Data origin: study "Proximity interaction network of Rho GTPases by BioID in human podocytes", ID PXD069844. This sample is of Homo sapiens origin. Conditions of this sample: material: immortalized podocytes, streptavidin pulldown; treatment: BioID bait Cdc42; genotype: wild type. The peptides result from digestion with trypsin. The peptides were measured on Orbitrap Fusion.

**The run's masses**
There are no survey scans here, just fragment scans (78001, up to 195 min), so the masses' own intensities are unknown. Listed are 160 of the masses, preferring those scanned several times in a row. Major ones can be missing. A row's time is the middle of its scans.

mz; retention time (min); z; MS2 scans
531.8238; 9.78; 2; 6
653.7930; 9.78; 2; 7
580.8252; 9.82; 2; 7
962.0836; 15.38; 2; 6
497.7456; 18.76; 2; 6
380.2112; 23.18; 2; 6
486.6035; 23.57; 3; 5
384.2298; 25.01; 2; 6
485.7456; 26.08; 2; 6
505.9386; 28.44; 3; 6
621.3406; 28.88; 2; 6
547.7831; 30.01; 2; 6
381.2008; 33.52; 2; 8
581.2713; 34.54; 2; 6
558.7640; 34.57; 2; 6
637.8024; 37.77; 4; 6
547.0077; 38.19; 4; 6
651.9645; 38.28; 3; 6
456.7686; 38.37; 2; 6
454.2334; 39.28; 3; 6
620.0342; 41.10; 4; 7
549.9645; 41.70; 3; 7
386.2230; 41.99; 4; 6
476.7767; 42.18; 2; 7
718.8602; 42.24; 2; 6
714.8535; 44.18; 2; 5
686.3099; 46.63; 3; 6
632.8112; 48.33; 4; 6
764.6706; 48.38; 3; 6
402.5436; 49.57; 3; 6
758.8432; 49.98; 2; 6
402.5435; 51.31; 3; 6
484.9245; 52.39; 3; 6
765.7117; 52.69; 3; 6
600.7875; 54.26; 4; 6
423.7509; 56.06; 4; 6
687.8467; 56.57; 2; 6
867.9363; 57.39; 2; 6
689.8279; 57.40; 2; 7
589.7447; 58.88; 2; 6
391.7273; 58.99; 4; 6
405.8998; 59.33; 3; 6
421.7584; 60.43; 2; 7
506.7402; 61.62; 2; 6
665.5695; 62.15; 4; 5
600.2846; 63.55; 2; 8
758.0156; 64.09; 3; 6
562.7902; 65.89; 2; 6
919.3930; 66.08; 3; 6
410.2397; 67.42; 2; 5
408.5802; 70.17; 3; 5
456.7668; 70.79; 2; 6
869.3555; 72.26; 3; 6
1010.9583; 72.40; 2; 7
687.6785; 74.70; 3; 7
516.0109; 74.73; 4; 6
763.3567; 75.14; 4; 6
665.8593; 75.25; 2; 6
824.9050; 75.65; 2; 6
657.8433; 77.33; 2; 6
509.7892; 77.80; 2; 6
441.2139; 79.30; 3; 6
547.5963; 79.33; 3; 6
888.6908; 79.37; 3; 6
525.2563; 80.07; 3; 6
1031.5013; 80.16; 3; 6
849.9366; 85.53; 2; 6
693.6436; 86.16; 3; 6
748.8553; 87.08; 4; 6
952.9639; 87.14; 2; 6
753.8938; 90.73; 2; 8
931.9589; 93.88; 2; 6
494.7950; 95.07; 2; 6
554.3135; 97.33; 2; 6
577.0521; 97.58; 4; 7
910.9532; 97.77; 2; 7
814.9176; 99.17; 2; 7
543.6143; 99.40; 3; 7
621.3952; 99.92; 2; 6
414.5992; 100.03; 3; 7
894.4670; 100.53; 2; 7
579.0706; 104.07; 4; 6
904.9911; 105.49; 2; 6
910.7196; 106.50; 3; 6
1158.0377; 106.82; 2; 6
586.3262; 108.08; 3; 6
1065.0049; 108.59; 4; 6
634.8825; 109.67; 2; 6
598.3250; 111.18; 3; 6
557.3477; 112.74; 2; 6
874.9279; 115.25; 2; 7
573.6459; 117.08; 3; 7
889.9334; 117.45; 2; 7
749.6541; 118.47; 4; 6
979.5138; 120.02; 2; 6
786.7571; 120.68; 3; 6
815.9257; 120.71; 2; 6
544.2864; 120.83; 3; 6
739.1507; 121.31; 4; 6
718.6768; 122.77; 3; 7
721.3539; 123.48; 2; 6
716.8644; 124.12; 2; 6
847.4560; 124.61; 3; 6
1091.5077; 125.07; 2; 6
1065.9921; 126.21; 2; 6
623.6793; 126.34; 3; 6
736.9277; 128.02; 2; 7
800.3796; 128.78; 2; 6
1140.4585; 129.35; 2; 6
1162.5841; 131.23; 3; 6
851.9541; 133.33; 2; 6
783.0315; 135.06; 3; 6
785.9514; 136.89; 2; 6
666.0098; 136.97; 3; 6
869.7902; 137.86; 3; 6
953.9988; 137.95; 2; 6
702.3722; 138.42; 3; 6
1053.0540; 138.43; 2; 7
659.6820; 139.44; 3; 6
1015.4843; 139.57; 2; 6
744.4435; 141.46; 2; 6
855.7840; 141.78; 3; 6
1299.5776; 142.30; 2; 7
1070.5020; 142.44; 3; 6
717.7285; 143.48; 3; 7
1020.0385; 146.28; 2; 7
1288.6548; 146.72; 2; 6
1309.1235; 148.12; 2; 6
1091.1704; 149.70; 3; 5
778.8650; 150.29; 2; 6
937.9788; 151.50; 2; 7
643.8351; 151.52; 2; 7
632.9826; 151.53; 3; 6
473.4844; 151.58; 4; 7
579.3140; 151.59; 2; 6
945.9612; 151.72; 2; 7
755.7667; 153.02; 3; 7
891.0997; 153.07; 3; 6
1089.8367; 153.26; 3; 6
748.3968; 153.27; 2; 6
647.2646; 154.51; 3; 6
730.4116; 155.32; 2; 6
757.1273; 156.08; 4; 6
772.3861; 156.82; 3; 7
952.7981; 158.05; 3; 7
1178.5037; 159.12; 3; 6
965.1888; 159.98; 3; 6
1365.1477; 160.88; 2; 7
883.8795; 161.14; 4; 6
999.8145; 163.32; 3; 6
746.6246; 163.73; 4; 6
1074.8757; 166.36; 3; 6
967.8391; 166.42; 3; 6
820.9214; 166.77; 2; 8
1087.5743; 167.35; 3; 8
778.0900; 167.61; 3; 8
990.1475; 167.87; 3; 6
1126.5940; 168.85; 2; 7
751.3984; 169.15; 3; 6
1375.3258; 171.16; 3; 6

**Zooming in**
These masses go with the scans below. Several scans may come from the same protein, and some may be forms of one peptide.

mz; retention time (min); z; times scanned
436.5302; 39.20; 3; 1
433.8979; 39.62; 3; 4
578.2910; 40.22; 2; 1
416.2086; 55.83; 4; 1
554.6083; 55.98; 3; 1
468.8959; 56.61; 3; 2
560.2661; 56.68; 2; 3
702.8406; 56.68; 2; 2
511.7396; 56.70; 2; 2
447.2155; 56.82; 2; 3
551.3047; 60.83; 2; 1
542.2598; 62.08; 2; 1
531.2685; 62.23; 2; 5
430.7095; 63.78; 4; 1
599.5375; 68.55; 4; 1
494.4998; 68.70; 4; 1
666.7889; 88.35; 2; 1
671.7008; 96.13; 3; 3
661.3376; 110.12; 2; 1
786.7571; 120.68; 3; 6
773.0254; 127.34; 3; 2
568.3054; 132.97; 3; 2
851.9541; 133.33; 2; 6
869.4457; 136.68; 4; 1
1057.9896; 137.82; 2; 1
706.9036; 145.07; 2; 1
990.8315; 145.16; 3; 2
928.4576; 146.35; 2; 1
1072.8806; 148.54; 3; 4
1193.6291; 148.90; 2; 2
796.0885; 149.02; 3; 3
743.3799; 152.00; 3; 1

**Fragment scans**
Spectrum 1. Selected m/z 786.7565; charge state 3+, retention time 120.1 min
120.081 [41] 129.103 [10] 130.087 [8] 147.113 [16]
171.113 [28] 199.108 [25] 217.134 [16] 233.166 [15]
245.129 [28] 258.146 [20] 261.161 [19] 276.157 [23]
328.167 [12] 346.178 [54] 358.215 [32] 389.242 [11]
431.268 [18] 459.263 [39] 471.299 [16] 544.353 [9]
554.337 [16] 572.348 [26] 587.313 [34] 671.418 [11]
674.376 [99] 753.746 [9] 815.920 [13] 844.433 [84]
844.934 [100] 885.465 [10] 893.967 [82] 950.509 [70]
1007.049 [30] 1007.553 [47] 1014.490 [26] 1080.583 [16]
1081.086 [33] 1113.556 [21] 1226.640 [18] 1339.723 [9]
Ion assignments:
844.934	y15^2 isotope
674.376	y6
844.433	y15^2
893.967	y16^2
950.509	y17^2
346.178	b3
1007.553	y18^2 isotope
120.081	imm. F
459.263	b4
587.313	y10^2
1081.086	y19^2 isotope
358.215	internal PFL
1007.049	y18^2
171.113	a2
245.129	internal PF
572.348	b5
199.108	b2
276.157	y2
258.146	y2-H2O
261.161	internal FL
431.268	a4
554.337	b5-H2O
147.113	y1
217.134	internal PF-CO
471.299	internal PFLL
1080.583	y19^2
233.166	internal FL-CO
815.920	y14^2
328.167	b3-H2O
671.418	b6
389.242	y3
129.103	y1-H2O
544.353	a5
130.087	y1-NH3
Plausible peptides:
1. TPFLLVGTQIDLRDDPSTIEK [almost certain, 99%]

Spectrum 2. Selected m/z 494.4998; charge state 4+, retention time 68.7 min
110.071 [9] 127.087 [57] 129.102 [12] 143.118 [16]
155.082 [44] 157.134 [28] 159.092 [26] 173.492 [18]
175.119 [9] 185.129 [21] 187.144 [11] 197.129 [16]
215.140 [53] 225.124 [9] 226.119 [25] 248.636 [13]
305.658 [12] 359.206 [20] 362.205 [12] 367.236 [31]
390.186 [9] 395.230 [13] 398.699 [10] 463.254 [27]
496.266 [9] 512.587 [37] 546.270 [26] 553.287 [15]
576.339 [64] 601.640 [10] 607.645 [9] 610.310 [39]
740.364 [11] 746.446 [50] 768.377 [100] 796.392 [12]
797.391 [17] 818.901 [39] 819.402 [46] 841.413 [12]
Ion assignments:
768.377	y13^2
127.087	a2
215.140	internal LT
819.402	y14^2 isotope
155.082	b2
610.310	y6
818.901	y14^2
512.587	y13^3
157.134	internal AL-CO
159.092	imm. W
546.270	y14^3
226.119	b3
185.129	internal AL
359.206	y3
197.129	internal LT-H2O
553.287	y5
248.636	y4^2
305.658	y6^2
796.392	y7
187.144	internal LT-CO
740.364	b14^2
398.699	y7^2
496.266	y4
110.071	imm. H
607.645	y16^3
175.119	y1
390.186	y7-NH3^2
Plausible peptides:
1. GPALTPIRDEEWGGHSPR [almost certain, 99%]
Apparently also in the isolation window: EIGILTTNK (2+), giving y3 362.205, y4 463.254, y5 576.339, y7 746.446

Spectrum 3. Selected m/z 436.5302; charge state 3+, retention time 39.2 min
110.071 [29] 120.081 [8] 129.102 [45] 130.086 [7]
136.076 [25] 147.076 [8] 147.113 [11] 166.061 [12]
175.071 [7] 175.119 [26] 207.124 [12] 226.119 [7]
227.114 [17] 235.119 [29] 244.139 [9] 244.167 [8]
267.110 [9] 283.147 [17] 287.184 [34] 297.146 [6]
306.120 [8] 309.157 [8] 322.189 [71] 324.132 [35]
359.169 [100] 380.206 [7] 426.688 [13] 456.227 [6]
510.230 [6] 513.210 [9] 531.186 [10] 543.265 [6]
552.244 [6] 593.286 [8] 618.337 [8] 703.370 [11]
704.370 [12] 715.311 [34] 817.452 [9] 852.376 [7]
Ion assignments:
359.169	b3
322.189	y2
715.311	y5
235.119	internal PH
110.071	imm. H
175.119	y1
136.076	imm. Y
227.114	b2-NH3
426.688	y6^2
207.124	internal PH-CO
531.186	internal HYDD
513.210	internal DPHY
244.139	b2
120.081	imm. F
593.286	b5
852.376	y6
297.146	b5^2
456.227	b4
552.244	y4
Plausible peptides:
1. SRDPHYDDFR [almost certain, 99%]

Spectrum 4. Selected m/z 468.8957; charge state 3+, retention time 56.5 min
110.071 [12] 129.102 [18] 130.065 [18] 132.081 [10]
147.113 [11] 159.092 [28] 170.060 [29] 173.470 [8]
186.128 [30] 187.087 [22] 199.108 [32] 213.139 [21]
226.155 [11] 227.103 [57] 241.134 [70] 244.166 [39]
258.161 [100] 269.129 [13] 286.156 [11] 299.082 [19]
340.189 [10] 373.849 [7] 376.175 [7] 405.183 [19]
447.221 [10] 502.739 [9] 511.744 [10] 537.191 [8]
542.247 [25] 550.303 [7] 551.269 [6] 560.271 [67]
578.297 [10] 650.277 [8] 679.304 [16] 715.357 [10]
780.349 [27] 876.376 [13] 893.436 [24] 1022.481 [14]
Ion assignments:
258.161	a2
560.271	y9^2
227.103	internal PE
244.166	y2
199.108	internal PE-CO
159.092	imm. W
780.349	y6
542.247	y4
893.436	y7
405.183	y3
299.082	internal HC[Carboxymethyl]
129.102	y1-H2O
679.304	y5
1022.481	y8
110.071	imm. H
286.156	b2
226.155	y2-H2O
147.113	y1
715.357	internal PEITHH
578.297	internal PEITH
447.221	y7^2
511.744	y8^2
340.189	internal PEI
502.739	y8-H2O^2
537.191	internal THHC[Carboxymethyl]
373.849	y9^3
376.175	internal THH
551.269	y9-H2O^2
Plausible peptides:
1. WVPEITHHC[Carboxymethyl]PK [almost certain, 99%]

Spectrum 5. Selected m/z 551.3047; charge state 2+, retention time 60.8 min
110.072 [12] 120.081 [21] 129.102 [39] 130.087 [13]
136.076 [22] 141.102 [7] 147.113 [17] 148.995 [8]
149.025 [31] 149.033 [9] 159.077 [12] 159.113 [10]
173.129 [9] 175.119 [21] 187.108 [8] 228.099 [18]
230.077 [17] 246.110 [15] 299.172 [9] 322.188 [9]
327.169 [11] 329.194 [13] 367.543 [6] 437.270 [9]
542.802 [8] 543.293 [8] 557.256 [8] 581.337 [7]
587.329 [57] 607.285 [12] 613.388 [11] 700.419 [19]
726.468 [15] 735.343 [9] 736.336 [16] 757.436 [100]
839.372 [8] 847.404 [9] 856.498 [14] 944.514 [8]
Ion assignments:
757.436	y7
587.329	y5
175.119	y1
700.419	y6
228.099	b3-H2O
246.110	b3
856.498	y8
159.077	b2
327.169	b4-H2O
159.113	internal SV-CO
187.108	internal SV
Plausible peptides:
1. TGSVGIGNLQR [almost certain, 99%]

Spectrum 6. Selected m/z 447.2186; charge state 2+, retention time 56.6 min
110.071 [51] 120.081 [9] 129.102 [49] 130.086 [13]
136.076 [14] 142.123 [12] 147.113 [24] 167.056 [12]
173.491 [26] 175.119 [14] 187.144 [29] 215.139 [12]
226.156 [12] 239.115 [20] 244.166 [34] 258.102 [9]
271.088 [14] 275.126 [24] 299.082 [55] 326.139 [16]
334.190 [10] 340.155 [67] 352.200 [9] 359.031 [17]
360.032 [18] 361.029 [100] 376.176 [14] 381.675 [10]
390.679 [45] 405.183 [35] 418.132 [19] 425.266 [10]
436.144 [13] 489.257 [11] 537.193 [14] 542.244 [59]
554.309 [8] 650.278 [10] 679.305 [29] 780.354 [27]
Compared with scan 4, this peptide measures about 511.24 Da lighter. The peaks in common include that scan's y1, y2, y3, y4, y5 and y6.
Ion assignments:
340.155	y5^2
542.244	y4
299.082	internal HC[Carboxymethyl]
110.071	imm. H
129.102	y1-H2O
390.679	y6^2
405.183	y3
244.166	y2
679.305	y5
187.144	a2
780.354	y6
275.126	internal HH
147.113	y1
239.115	internal TH
537.193	internal THHC[Carboxymethyl]
376.176	internal THH
271.088	internal HC[Carboxymethyl]-CO
436.144	internal HHC[Carboxymethyl]
130.086	y1-NH3
226.156	y2-H2O
215.139	b2
489.257	b4
381.675	y6-H2O^2
650.278	b5
334.190	b3-H2O
352.200	b3
Plausible peptides:
1. ITHHC[Carboxymethyl]PK [almost certain, 99%]

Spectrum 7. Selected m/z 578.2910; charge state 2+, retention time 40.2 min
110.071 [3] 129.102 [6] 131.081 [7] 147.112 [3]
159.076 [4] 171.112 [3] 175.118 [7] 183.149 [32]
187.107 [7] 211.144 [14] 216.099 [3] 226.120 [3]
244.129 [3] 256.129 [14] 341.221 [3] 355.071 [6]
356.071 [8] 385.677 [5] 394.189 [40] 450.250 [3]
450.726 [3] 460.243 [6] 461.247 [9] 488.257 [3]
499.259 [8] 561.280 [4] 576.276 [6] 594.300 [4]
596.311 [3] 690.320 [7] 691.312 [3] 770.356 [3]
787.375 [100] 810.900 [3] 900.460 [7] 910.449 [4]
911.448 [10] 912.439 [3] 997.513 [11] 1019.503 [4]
Ion assignments:
787.375	y7
394.189	y7^2
183.149	internal PL-CO
211.144	internal PL
256.129	b3
997.513	y9
461.247	y4
499.259	y9^2
690.320	y6
900.460	y8
131.081	a2
175.118	y1
576.276	y5
385.677	y7-NH3^2
159.076	b2
770.356	y7-NH3
216.099	internal SQ
450.726	y8^2
Plausible peptides:
1. SAPLPNDSQAR [almost certain, 99%]

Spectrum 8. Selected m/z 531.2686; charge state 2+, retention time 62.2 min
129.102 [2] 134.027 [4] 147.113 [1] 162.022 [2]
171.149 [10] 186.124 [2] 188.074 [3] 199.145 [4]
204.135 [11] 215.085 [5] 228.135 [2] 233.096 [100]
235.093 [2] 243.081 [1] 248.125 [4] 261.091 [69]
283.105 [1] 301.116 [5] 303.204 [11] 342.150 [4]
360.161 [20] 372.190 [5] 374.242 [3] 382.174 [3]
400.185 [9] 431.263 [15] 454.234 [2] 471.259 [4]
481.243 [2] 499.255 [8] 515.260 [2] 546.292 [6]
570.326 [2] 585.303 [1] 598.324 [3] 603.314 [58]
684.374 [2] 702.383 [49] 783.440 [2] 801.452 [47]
Ion assignments:
233.096	a2
261.091	b2
603.314	y7
702.383	y8
801.452	y9
360.161	b3
431.263	y5
204.135	y2
303.204	y3
171.149	internal VV-CO
546.292	y6
301.116	internal GDGA
199.145	internal VV
134.027	a1
342.150	b3-H2O
374.242	y4
129.102	y1-H2O
228.135	internal GAV
186.124	y2-H2O
684.374	y8-H2O
783.440	y9-H2O
243.081	b2-H2O
585.303	y7-H2O
147.113	y1
Plausible peptides:
1. C[Carboxymethyl]VVVGDGAVGK [almost certain, 99%]

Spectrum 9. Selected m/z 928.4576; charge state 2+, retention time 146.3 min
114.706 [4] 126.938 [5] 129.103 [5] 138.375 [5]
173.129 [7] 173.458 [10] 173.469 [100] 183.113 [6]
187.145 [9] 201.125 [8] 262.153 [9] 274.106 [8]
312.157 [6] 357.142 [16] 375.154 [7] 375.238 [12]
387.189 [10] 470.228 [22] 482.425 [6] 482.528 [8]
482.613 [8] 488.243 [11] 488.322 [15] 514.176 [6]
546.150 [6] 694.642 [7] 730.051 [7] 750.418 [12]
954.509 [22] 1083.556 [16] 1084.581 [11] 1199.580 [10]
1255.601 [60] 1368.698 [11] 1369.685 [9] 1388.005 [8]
Ion assignments:
1255.601	y11
470.228	b5-H2O
954.509	y8
1083.556	y9
488.322	y4
750.418	y6
375.238	y3
488.243	b5
1368.698	y12
387.189	b4
262.153	y2
201.125	b2
274.106	internal SAD
375.154	internal SADT
173.129	a2
183.113	b2-H2O
Plausible peptides:
1. ISADTIGDEGFFDLLSR [almost certain, 99%]

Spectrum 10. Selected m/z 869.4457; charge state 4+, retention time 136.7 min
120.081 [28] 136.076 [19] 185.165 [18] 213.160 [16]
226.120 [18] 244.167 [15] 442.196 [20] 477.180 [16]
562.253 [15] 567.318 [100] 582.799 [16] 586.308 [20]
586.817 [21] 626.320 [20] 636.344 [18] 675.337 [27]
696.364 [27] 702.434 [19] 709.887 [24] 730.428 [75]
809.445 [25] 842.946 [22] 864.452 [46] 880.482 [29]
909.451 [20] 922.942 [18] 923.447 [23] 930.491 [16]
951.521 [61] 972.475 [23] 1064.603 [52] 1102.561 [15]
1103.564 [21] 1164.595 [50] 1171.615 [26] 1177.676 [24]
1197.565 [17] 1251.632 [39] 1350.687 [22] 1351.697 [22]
Ion assignments:
730.428	b6
1164.595	y10
1251.632	y11
120.081	imm. F
1171.615	b10
923.447	y16^2 isotope
972.475	y17^2
1351.697	y12 isotope
1350.687	y12
1103.564	b19-NH3^2
586.308	b10^2
442.196	internal PQTD
626.320	y11^2
702.434	a6
136.076	imm. Y
922.942	y16^2
582.799	y10^2
1102.561	y19^2
Plausible peptides:
1. LRPLSYPQTDVFLVC[Carboxymethyl]FSVVSPSSFENVKEK selected as M+1 [highly likely, 90%]

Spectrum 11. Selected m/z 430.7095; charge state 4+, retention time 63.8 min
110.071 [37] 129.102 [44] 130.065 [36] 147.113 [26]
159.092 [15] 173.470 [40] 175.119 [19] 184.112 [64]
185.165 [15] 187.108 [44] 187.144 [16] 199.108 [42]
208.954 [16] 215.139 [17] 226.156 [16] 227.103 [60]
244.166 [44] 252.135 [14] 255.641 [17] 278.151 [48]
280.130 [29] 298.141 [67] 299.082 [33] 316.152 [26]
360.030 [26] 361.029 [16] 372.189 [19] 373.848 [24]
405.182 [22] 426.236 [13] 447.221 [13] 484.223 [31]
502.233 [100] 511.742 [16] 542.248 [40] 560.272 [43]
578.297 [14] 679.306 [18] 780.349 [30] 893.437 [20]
Relative to scan 4, the neutral mass is about 315.14 Da heavier. Shared peaks include scan 4's y4, y5, y6, y7, y7^2, y8^2, y9^2 and y9^3.
Ion assignments:
502.233	b3
298.141	b2-H2O
227.103	y5^3
244.166	y2
129.102	y1-H2O
560.272	y9^2
542.248	y4
110.071	imm. H
299.082	internal HC[Carboxymethyl]
484.223	b3-H2O
780.349	y6
316.152	b2
147.113	y1
373.848	y9^3
405.182	y3
893.437	y7
679.306	y5
215.139	internal IT
511.742	y8^2
226.156	y2-H2O
187.144	internal IT-CO
159.092	imm. W
578.297	internal PEITH
447.221	y7^2
Plausible peptides:
1. EK[Carboxymethyl]WVPEITHHC[Carboxymethyl]PK [more likely than not, 75%]
2. anything else [less likely, 25%]

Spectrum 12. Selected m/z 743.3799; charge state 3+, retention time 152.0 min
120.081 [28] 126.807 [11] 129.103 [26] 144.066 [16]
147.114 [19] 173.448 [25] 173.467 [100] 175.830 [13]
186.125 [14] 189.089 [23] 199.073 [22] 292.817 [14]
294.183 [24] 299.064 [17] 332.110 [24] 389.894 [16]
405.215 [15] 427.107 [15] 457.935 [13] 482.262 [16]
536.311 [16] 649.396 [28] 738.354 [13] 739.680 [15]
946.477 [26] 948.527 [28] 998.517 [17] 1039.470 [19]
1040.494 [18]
Ion assignments:
120.081	imm. F
948.527	y8
649.396	y5
129.103	y1-H2O
332.110	b3
294.183	y2
189.089	a2
199.073	b2-H2O
1039.470	b9
147.114	y1
536.311	y4
405.215	y3-H2O
Plausible peptides:
1. DTDFGLKDFLQNNALLEFK [highly likely, 90%]

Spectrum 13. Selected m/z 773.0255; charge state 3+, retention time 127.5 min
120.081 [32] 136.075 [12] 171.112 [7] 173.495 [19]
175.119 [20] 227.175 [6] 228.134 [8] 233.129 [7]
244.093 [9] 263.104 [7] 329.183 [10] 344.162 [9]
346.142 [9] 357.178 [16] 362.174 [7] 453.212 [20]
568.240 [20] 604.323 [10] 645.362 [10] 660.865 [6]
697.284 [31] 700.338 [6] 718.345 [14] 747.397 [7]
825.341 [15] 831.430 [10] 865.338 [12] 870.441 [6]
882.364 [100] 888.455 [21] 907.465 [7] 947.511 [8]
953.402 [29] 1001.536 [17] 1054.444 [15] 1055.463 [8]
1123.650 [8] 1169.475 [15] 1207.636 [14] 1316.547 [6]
Ion assignments:
882.364	y7
120.081	imm. F
697.284	y5
953.402	y8
888.455	b9
175.119	y1
453.212	y3
568.240	y4
1001.536	b10
357.178	b4
825.341	y6
1054.444	y9
1169.475	y10
718.345	b7
865.338	y7-NH3
136.075	imm. Y
831.430	b8
645.362	internal PYTLGL
329.183	a4
244.093	internal GGE
344.162	internal PYT-H2O
228.134	b3
263.104	internal FD
171.112	b2
362.174	internal PYT
1316.547	y11
700.338	b7-H2O
870.441	b9-H2O
Plausible peptides:
1. IGGEPYTLGLFDTAGQEDYDR [almost certain, 99%]

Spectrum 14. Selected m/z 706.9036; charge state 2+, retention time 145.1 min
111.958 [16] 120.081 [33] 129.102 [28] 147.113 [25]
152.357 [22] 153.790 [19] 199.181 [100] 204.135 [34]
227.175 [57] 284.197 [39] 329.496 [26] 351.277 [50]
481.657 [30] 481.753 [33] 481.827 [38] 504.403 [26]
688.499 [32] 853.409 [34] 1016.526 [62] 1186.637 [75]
Ion assignments:
199.181	a2
1186.637	y11
1016.526	y9
227.175	b2
284.197	b3
204.135	y2
129.102	y1-H2O
147.113	y1
Plausible peptides:
1. LLGLNELDDLLGK [highly likely, 90%]

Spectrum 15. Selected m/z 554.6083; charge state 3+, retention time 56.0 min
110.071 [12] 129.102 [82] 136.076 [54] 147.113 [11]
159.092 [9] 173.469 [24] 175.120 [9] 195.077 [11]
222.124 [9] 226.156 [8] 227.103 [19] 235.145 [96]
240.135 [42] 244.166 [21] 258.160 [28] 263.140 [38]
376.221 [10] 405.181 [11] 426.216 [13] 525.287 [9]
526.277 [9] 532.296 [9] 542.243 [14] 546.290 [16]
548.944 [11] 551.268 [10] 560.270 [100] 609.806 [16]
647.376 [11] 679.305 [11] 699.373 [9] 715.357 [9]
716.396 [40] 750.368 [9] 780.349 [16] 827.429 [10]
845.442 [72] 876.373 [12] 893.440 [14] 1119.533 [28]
Relative to scan 4, this peptide measures about 257.14 Da heavier. Shared peaks include scan 4's y1, y2, y3, y4, y5, y6, y7 and y9^2.
Ion assignments:
560.270	y9^2
129.102	y1-H2O
240.135	b2-H2O
1119.533	y9
244.166	y2
780.349	y6
609.806	y10^2
893.440	y7
542.243	y4
426.216	b3-H2O
110.071	imm. H
548.944	precursor-NH3^3
679.305	y5
405.181	y3
147.113	y1
551.268	y9-H2O^2
526.277	b4-NH3
525.287	b4-H2O
159.092	imm. W
715.357	internal PEITHH
226.156	y2-H2O
Plausible peptides:
1. EKWVPEITHHC[Carboxymethyl]PK [almost certain, 99%]

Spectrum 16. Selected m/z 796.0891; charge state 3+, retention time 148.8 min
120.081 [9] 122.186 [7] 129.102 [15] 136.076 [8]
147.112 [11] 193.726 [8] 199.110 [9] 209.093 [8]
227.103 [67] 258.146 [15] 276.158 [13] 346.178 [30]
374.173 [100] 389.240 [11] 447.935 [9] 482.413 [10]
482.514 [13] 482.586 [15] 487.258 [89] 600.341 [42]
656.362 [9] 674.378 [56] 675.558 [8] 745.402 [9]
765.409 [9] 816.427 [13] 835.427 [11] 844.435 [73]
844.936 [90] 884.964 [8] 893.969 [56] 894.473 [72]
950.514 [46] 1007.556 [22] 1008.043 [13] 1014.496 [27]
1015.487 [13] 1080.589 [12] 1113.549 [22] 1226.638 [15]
Against scan 1, this peptide measures about 28.00 Da heavier. Recurring here: that scan's y1, y2, y3, y6, y15^2, y16^2, y17^2 and y19^2. Moved by the same mass: that scan's b2 to 227.103, b3 to 374.173, b4 to 487.258, b5 to 600.341.
Ion assignments:
374.173	b3
844.936	y15^2 isotope
487.258	b4
844.435	y15^2
894.473	y16^2 isotope
227.103	b2
674.378	y6
893.969	y16^2
950.514	y17^2
600.341	b5
346.178	a3
129.102	y1-H2O
258.146	y2-H2O
276.158	y2
1080.589	y19^2
147.112	y1
389.240	y3
835.427	y15-H2O^2
656.362	y6-H2O
199.110	a2
765.409	y13^2
120.081	imm. F
884.964	y16-H2O^2
209.093	b2-H2O
Plausible peptides:
1. [Formyl]-TPFLLVGTQIDLRDDPSTIEK [highly likely, 90%]

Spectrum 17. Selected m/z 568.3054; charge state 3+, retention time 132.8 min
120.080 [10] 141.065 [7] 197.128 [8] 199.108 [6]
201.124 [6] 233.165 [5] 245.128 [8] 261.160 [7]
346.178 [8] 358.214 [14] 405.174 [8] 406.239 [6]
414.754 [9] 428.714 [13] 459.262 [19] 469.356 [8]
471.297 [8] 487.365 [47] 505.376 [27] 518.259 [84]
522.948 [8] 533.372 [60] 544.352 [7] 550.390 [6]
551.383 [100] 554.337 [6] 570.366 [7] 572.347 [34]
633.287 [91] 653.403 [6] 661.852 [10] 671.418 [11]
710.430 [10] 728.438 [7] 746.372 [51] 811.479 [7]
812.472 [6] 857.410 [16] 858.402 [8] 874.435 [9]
Compared with scan 1, this peptide measures about 655.35 Da lighter. Shared peaks include that scan's b2, b3, b4, b5 and b6.
Ion assignments:
633.287	y5
518.259	y4
746.372	y6
572.347	b5
459.262	b4
857.410	y7-NH3
358.214	internal PFL
428.714	y7-H2O^2
671.418	b6
710.430	b7-H2O
120.080	imm. F
874.435	y7
405.174	y3
346.178	b3
245.128	internal PF
471.297	internal PFLL
570.366	internal PFLLV
544.352	a5
261.160	internal FL
728.438	b7
811.479	b8-H2O
554.337	b5-H2O
199.108	b2
653.403	b6-H2O
233.165	internal FL-CO
Plausible peptides:
1. TPFLLVGTQIDLRDD [almost certain, 99%]

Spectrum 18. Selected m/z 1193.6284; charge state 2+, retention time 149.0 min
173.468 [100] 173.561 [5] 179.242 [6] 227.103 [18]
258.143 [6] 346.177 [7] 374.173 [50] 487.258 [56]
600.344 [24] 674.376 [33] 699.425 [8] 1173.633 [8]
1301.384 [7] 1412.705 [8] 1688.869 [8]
Ion assignments:
487.258	b4
374.173	b3
674.376	y6
600.344	b5
227.103	b2
346.177	a3
258.143	y2-H2O
Plausible peptides:
1. [Formyl]-TPFLLVGTQIDLRDDPSTIEK [about even, 40%]
2. anything else [about even, 60%]

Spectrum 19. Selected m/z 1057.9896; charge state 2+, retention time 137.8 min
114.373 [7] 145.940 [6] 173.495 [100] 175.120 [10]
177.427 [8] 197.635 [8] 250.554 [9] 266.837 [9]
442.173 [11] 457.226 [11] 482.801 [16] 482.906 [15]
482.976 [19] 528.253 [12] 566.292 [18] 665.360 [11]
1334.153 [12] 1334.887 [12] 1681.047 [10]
Ion assignments:
566.292	y4
665.360	y5
175.120	y1
Plausible peptides:
1. QFNSIEDDVC[Carboxymethyl]QLVYVER [about even, 60%]
2. anything else [about even, 40%]

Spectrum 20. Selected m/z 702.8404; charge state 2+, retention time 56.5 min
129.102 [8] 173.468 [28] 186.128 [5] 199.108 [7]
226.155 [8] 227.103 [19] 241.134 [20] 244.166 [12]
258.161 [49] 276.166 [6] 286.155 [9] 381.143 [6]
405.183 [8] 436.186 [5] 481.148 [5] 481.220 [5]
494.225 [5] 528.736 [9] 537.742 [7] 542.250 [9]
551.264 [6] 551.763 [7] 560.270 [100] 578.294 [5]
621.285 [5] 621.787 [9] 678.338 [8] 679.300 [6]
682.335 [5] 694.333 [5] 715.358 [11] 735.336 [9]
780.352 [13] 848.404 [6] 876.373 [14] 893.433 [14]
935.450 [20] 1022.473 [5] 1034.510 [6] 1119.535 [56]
The same neutral mass as scan 4, in a different charge state and at about the same time. Shared peaks include scan 4's b2, y2, y3, y5, y6, y7, y8 and y9^2.
Ion assignments:
560.270	y9^2
1119.535	y9
258.161	a2
227.103	internal PE
893.433	y7
780.352	y6
244.166	y2
715.358	internal PEITHH
286.155	b2
405.183	y3
226.155	y2-H2O
129.102	y1-H2O
551.763	y9-NH3^2
199.108	internal PE-CO
551.264	y9-H2O^2
679.300	y5
1022.473	y8
578.294	internal PEITH
694.333	precursor-NH3^2
Plausible peptides:
1. WVPEITHHC[Carboxymethyl]PK [almost certain, 99%]

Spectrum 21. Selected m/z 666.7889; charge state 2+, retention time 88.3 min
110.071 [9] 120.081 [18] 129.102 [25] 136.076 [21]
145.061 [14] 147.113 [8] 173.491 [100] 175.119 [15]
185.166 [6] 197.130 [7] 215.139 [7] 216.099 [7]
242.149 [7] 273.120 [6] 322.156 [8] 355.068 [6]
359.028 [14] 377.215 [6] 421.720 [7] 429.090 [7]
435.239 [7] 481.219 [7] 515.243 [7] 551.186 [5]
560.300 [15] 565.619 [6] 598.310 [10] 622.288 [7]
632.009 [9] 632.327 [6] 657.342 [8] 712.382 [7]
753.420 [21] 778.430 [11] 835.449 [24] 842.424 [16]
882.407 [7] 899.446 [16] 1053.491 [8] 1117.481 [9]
Ion assignments:
835.449	y7-CH4SO
136.076	imm. Y
120.081	imm. F
842.424	y6
899.446	y7
175.119	y1
145.061	b2
778.430	y6-CH4SO
598.310	y4
1117.481	y9
1053.491	y9-CH4SO
322.156	y2
216.099	b3
435.239	y3
421.720	y6^2
273.120	b4
Plausible peptides:
1. SGAGC[Carboxymethyl]GPFYLM[Oxidation]R [almost certain, 99%]

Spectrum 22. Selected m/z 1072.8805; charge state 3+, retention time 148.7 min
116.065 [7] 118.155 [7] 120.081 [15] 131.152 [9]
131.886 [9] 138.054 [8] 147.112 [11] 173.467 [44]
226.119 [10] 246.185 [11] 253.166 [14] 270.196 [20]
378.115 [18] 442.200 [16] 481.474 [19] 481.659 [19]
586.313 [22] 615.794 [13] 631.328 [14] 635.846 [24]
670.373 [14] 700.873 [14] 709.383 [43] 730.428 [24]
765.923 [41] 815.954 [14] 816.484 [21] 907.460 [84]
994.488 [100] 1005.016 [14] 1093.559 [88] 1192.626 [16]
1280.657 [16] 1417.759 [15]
Ion assignments:
994.488	y9
1093.559	y10
907.460	y8
709.383	b12^2
765.923	b13^2
635.846	b11^2
730.428	b6
586.313	b10^2
270.196	b2
1192.626	y11
1417.759	b12
120.081	imm. F
253.166	b2-NH3
631.328	y12-H2O^2
700.873	b12-NH3^2
147.112	y1
246.185	y2
226.119	internal PQ
Plausible peptides:
1. LRPLSYPQTDVFLVC[Carboxymethyl]FSVVSPSSFENVK [highly likely, 90%]

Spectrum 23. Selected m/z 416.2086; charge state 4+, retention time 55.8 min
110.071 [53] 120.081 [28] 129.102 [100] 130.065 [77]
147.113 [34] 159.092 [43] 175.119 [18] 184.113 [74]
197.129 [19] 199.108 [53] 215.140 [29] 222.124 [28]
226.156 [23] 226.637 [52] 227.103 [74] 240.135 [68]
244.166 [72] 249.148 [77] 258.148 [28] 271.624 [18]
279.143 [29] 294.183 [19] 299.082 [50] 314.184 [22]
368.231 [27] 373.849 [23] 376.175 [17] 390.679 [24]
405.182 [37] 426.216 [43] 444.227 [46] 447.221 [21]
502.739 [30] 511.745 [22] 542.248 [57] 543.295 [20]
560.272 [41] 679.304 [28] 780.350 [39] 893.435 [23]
Same neutral mass as scan 15, in a different charge state and at about the same time. Shared peaks include scan 15's y1, y2, y3, y4, y5, y6, y7 and y9^2.
Ion assignments:
129.102	y1-H2O
227.103	y5^3
244.166	y2
240.135	b2-H2O
542.248	y4
110.071	imm. H
299.082	internal HC[Carboxymethyl]
444.227	b3
159.092	imm. W
426.216	b3-H2O
560.272	y9^2
780.350	y6
405.182	y3
147.113	y1
502.739	y8-H2O^2
215.140	internal IT
679.304	y5
258.148	b2
390.679	y6^2
893.435	y7
226.156	y2-H2O
373.849	y9^3
511.745	y8^2
447.221	y7^2
543.295	b4
197.129	internal VP
271.624	y4^2
376.175	internal THH
Plausible peptides:
1. EKWVPEITHHC[Carboxymethyl]PK [almost certain, 99%]

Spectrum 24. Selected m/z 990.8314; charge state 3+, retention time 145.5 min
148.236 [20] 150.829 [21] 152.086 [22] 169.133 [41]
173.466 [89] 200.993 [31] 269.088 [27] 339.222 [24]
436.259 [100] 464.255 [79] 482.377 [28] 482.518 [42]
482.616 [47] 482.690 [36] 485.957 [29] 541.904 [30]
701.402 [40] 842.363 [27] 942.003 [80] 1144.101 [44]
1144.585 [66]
Ion assignments: nothing assigned
Plausible peptides: none found

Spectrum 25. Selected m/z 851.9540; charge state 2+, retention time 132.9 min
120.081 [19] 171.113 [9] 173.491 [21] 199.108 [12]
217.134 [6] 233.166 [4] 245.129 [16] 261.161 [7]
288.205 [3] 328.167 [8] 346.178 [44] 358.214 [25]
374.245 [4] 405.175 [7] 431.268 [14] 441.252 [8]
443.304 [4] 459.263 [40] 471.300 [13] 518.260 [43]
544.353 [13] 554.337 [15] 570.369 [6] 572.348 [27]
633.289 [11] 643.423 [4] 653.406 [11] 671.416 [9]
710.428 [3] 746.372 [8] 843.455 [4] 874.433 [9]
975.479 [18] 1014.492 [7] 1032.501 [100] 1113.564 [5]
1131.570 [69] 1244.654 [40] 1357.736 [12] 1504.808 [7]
The same neutral mass as scan 17, in a different charge state and at about the same time. Recurring here: scan 17's b4, b5, b6, y3, y4, y5, y6 and y7.
Ion assignments:
1032.501	y9
1131.570	y10
346.178	b3
518.260	y4
459.263	b4
1244.654	y11
572.348	b5
358.214	internal PFL
120.081	imm. F
975.479	y8
245.129	internal PF
554.337	b5-H2O
431.268	a4
544.353	a5
471.300	internal PFLL
1357.736	y12
199.108	b2
633.289	y5
653.406	b6-H2O
171.113	a2
671.416	b6
874.433	y7
441.252	b4-H2O
746.372	y6
328.167	b3-H2O
261.161	internal FL
405.175	y3
1014.492	y9-H2O
1504.808	y13
217.134	internal PF-CO
570.369	internal PFLLV
1113.564	y10-H2O
233.166	internal FL-CO
643.423	a6
374.245	internal FLL
710.428	b7-H2O
Plausible peptides:
1. TPFLLVGTQIDLRDD [almost certain, 99%]

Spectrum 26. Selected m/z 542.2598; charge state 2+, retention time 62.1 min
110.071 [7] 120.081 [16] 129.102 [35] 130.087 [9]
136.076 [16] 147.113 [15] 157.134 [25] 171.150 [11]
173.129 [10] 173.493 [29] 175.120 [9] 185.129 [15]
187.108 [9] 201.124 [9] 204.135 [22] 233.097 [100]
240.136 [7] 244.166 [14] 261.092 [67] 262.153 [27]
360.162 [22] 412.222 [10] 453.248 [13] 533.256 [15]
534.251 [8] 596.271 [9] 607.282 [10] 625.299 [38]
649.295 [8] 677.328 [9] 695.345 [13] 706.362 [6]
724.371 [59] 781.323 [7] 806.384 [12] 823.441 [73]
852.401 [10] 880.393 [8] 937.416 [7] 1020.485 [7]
Relative to scan 8, the neutral mass is about 21.98 Da heavier. Shared peaks include that scan's b2, b3, y1 and y2. Moved by the same mass: scan 8's y7 to 625.299, y8 to 724.371, y9 to 823.441.
Ion assignments:
233.097	a2
823.441	y9
261.092	b2
724.371	y8
625.299	y7
129.102	y1-H2O
360.162	b3
204.135	y2
147.113	y1
533.256	precursor-H2O^2
453.248	y10-NH3^2
607.282	y7-H2O
412.222	y9^2
852.401	a9
187.108	y2-NH3
130.087	y1-NH3
880.393	b9
781.323	b8
937.416	b10
706.362	y8-H2O
Plausible peptides:
1. C[Carboxymethyl]VVVGDGAVGK plus a sodium ion in place of a proton (+21.982 Da), site not determined [highly likely, 90%]

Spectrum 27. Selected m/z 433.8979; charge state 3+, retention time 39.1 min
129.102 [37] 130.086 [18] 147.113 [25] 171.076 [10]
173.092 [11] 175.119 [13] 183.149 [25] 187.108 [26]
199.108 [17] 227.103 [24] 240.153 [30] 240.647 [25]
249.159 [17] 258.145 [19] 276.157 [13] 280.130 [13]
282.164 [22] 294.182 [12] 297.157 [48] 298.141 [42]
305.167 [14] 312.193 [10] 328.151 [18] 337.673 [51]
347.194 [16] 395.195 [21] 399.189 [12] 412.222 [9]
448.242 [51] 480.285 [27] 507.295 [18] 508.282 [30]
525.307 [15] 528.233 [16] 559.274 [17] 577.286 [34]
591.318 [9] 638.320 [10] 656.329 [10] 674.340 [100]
Ion assignments:
674.340	y6
448.242	y4
337.673	y6^2
297.157	b2-H2O
298.141	b2-NH3
129.102	y1-H2O
577.286	y5
508.282	b4-NH3
147.113	y1
227.103	internal PE
395.195	b3-NH3
258.145	y2-H2O
507.295	b4-H2O
328.151	internal TPE
130.086	y1-NH3
199.108	internal TP
559.274	y5-H2O
528.233	internal PETAE
347.194	y3
525.307	b4
305.167	b5-NH3^2
276.157	y2
399.189	internal PETA
294.182	internal PIT-H2O
173.092	internal TA
312.193	internal PIT
656.329	y6-H2O
412.222	b3
Plausible peptides:
1. QK[Carboxymethyl]PITPETAEK [more likely than not, 75%]
2. anything else [less likely, 25%]

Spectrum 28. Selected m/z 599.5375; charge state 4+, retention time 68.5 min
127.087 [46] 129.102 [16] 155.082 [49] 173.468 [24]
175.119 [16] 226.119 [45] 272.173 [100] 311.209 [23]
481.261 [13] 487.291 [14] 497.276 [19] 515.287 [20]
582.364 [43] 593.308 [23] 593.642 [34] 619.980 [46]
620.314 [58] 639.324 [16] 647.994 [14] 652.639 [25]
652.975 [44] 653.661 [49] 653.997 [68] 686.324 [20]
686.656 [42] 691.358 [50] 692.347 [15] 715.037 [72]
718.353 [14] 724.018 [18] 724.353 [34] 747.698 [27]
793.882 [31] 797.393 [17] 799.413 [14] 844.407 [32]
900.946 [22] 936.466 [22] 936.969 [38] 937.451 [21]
Ion assignments:
272.173	y2
155.082	b2
127.087	a2
226.119	b3
652.975	y16^3 isotope
686.656	y17^3 isotope
724.353	y18^3 isotope
747.698	y19^3
652.639	y16^3
900.946	b17^2
686.324	y17^3
724.018	y18^3
175.119	y1
Plausible peptides:
1. GPALTPIRDEEWGGHSPRS[Phospho]PR [less likely, 20%]
2. GPALT[Phospho]PIRDEEWGGHSPRSPR [less likely, 15%]
3. GPALTPIRDEEWGGHS[Phospho]PRSPR [less likely, 5%]
4. anything else [about even, 60%]
Same sequence; the site is what is uncertain.

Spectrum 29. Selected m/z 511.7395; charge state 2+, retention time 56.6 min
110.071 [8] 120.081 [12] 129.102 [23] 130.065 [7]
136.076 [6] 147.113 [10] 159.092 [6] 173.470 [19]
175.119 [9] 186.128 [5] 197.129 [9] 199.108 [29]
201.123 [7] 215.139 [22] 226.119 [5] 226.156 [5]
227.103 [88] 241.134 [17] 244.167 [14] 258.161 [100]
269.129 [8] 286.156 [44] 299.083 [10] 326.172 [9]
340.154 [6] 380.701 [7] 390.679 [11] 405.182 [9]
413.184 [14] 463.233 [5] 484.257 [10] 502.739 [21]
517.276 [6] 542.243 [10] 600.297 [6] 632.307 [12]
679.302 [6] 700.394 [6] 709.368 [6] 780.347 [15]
Relative to scan 6, this peptide measures about 129.04 Da heavier. Shared peaks include that scan's y1, y2, y3, y4, y5, y5^2, y6 and y6^2.
Ion assignments:
129.102	y1-H2O
215.139	a2
502.739	precursor-H2O^2
780.347	y6
244.167	y2
390.679	y6^2
147.113	y1
542.243	y4
405.182	y3
326.172	b3-H2O
110.071	imm. H
340.154	y5^2
679.302	y5
600.297	b5-H2O
463.233	b4-H2O
226.156	y2-H2O
Plausible peptides:
1. EITHHC[Carboxymethyl]PK [almost certain, 99%]

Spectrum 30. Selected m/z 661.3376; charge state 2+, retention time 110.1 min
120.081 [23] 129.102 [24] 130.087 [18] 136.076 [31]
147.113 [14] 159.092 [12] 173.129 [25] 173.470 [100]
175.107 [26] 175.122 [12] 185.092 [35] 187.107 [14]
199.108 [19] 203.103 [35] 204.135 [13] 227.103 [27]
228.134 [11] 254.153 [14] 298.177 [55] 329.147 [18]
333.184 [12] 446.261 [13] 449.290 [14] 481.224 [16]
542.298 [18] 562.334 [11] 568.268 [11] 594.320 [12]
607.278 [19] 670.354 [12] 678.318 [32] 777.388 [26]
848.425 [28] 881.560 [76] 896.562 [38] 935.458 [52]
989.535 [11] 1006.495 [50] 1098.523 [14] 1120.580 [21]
Ion assignments:
298.177	b3-H2O
935.458	y9
1006.495	y10
203.103	b2
185.092	b2-H2O
678.318	y6
848.425	y8
175.107	a2
777.388	y7
129.102	y1-H2O
607.278	y5
130.087	y1-NH3
147.113	y1
187.107	y2-NH3
446.261	y4
204.135	y2
333.184	y3
Plausible peptides:
1. TTLASAVAC[Carboxymethyl]LEGK [almost certain, 99%]

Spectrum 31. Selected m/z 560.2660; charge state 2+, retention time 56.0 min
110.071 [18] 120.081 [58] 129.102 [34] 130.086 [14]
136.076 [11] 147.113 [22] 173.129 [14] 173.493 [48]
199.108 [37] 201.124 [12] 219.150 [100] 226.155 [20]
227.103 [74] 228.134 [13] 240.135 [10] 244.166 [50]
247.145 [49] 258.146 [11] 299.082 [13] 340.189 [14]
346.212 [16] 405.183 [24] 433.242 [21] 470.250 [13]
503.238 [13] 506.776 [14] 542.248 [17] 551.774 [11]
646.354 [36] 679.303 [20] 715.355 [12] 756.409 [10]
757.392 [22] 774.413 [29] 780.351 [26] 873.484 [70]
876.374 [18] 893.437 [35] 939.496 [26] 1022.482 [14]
Against scan 29, this peptide measures about 97.05 Da heavier. The peaks in common include scan 29's y1, y2, y3, y4, y5 and y6.
Ion assignments:
227.103	b2
244.166	y2
199.108	a2
893.437	y7
129.102	y1-H2O
780.351	y6
405.183	y3
147.113	y1
679.303	y5
226.155	y2-H2O
110.071	imm. H
876.374	b7
542.248	y4
340.189	b3
1022.482	y8
130.086	y1-NH3
503.238	y8-NH3^2
715.355	b6
Plausible peptides:
1. PEITHHC[Carboxymethyl]PK [almost certain, 99%]

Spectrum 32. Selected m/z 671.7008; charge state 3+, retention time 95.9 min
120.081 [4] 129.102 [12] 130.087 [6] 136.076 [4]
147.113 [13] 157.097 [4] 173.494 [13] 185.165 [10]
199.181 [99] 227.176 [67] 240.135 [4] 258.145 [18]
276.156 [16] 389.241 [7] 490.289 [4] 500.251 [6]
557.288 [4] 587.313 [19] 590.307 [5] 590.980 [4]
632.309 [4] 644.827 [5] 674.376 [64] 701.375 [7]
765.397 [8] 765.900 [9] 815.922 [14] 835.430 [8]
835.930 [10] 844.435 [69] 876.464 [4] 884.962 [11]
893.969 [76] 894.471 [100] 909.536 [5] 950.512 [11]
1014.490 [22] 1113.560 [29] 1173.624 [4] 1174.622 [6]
Against scan 1, the neutral mass is about 345.17 Da lighter. The peaks in common include that scan's y2, y3, y6, y10^2, y14^2, y15^2, y16^2 and y17^2. Shifted by that mass: that scan's b5 to 227.176 (b2 here).
Ion assignments:
894.471	y16^2 isotope
199.181	a2
893.969	y16^2
844.435	y15^2
227.176	b2
674.376	y6
587.313	y10^2
258.145	y2-H2O
276.156	y2
815.922	y14^2
147.113	y1
129.102	y1-H2O
884.962	y16-H2O^2
950.512	y17^2
835.930	y15-H2O^2 isotope
765.900	y13^2 isotope
835.430	y15-H2O^2
765.397	y13^2
701.375	y12^2
389.241	y3
500.251	internal DLRD
130.087	y1-NH3
1174.622	y10 isotope
644.827	y11^2
1173.624	y10
490.289	y4
157.097	internal VG
Plausible peptides:
1. LLVGTQIDLRDDPSTIEK [almost certain, 99%]

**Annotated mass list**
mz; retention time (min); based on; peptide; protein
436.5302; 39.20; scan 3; SRDPHYDDFR; LSR
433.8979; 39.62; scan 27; QK[Carboxymethyl]PITPETAEK (uncertain); CDC42, if the peptide is right
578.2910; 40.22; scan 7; SAPLPNDSQAR; PIP4K2A
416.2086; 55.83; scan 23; EKWVPEITHHC[Carboxymethyl]PK; CDC42
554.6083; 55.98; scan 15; EKWVPEITHHC[Carboxymethyl]PK; CDC42
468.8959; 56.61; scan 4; WVPEITHHC[Carboxymethyl]PK; CDC42
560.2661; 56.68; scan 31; PEITHHC[Carboxymethyl]PK; CDC42
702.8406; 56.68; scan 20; WVPEITHHC[Carboxymethyl]PK; CDC42
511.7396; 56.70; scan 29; EITHHC[Carboxymethyl]PK; CDC42
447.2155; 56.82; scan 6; ITHHC[Carboxymethyl]PK; CDC42
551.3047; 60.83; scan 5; TGSVGIGNLQR; PKP4
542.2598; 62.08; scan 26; C[Carboxymethyl]VVVGDGAVGK with a sodium ion in place of a proton (+21.982 Da); the site is not settled; CDC42 (or a close relative)
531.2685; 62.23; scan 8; C[Carboxymethyl]VVVGDGAVGK; CDC42 (or a close relative)
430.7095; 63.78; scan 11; EK[Carboxymethyl]WVPEITHHC[Carboxymethyl]PK (uncertain); CDC42, if the peptide is right
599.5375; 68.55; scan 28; GPALTPIRDEEWGGHSPRS[Phospho]PR (only a guess); LSR, if the peptide is right
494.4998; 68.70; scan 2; GPALTPIRDEEWGGHSPR; LSR
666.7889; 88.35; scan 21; SGAGC[Carboxymethyl]GPFYLM[Oxidation]R; MED19
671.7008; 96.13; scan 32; LLVGTQIDLRDDPSTIEK; CDC42
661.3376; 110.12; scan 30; TTLASAVAC[Carboxymethyl]LEGK; BRAP
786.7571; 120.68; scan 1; TPFLLVGTQIDLRDDPSTIEK; CDC42
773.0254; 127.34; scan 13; IGGEPYTLGLFDTAGQEDYDR; CDC42
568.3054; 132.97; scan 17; TPFLLVGTQIDLRDD; CDC42
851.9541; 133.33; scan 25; TPFLLVGTQIDLRDD; CDC42
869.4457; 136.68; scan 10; LRPLSYPQTDVFLVC[Carboxymethyl]FSVVSPSSFENVKEK selected as M+1; CDC42
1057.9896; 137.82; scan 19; QFNSIEDDVC[Carboxymethyl]QLVYVER (uncertain); BRAP, if the peptide is right
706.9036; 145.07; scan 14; LLGLNELDDLLGK; PKP4
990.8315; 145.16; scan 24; unlabelled; -
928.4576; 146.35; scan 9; ISADTIGDEGFFDLLSR; GPSM2
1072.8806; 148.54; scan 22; LRPLSYPQTDVFLVC[Carboxymethyl]FSVVSPSSFENVK; CDC42
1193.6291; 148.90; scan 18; [Formyl]-TPFLLVGTQIDLRDDPSTIEK (only a guess); CDC42, if the peptide is right
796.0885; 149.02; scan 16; [Formyl]-TPFLLVGTQIDLRDDPSTIEK; CDC42
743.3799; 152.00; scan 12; DTDFGLKDFLQNNALLEFK; GPSM2

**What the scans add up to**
- Scans 1, 4, 6, 8, 10, 13, 15, 16, 17, 20, 22, 23, 25, 26, 29, 31 and 32: 12 peptides of Cell division control protein 42 homolog (CDC42, P60953). These scans cover residues 6-16 and 46-128 of its 191 residues. 1 of the peptides could also come from a close relative. Scans 11, 18 and 27 may belong here too.
- Scans 2 and 3: 2 peptides of Lipolysis-stimulated lipoprotein receptor (LSR, Q86X29). These scans cover residues 449-466 and 546-555 of its 649 residues. Scan 28 may belong here too.
- Scans 5 and 14: 2 peptides of Plakophilin-4 (PKP4, Q99569). These scans cover residues 445-455 and 762-774 of its 1192 residues.
- Scans 9 and 12: 2 peptides of G-protein-signaling modulator 2 (GPSM2, P81274). These scans cover residues 482-498 and 657-675 of its 684 residues.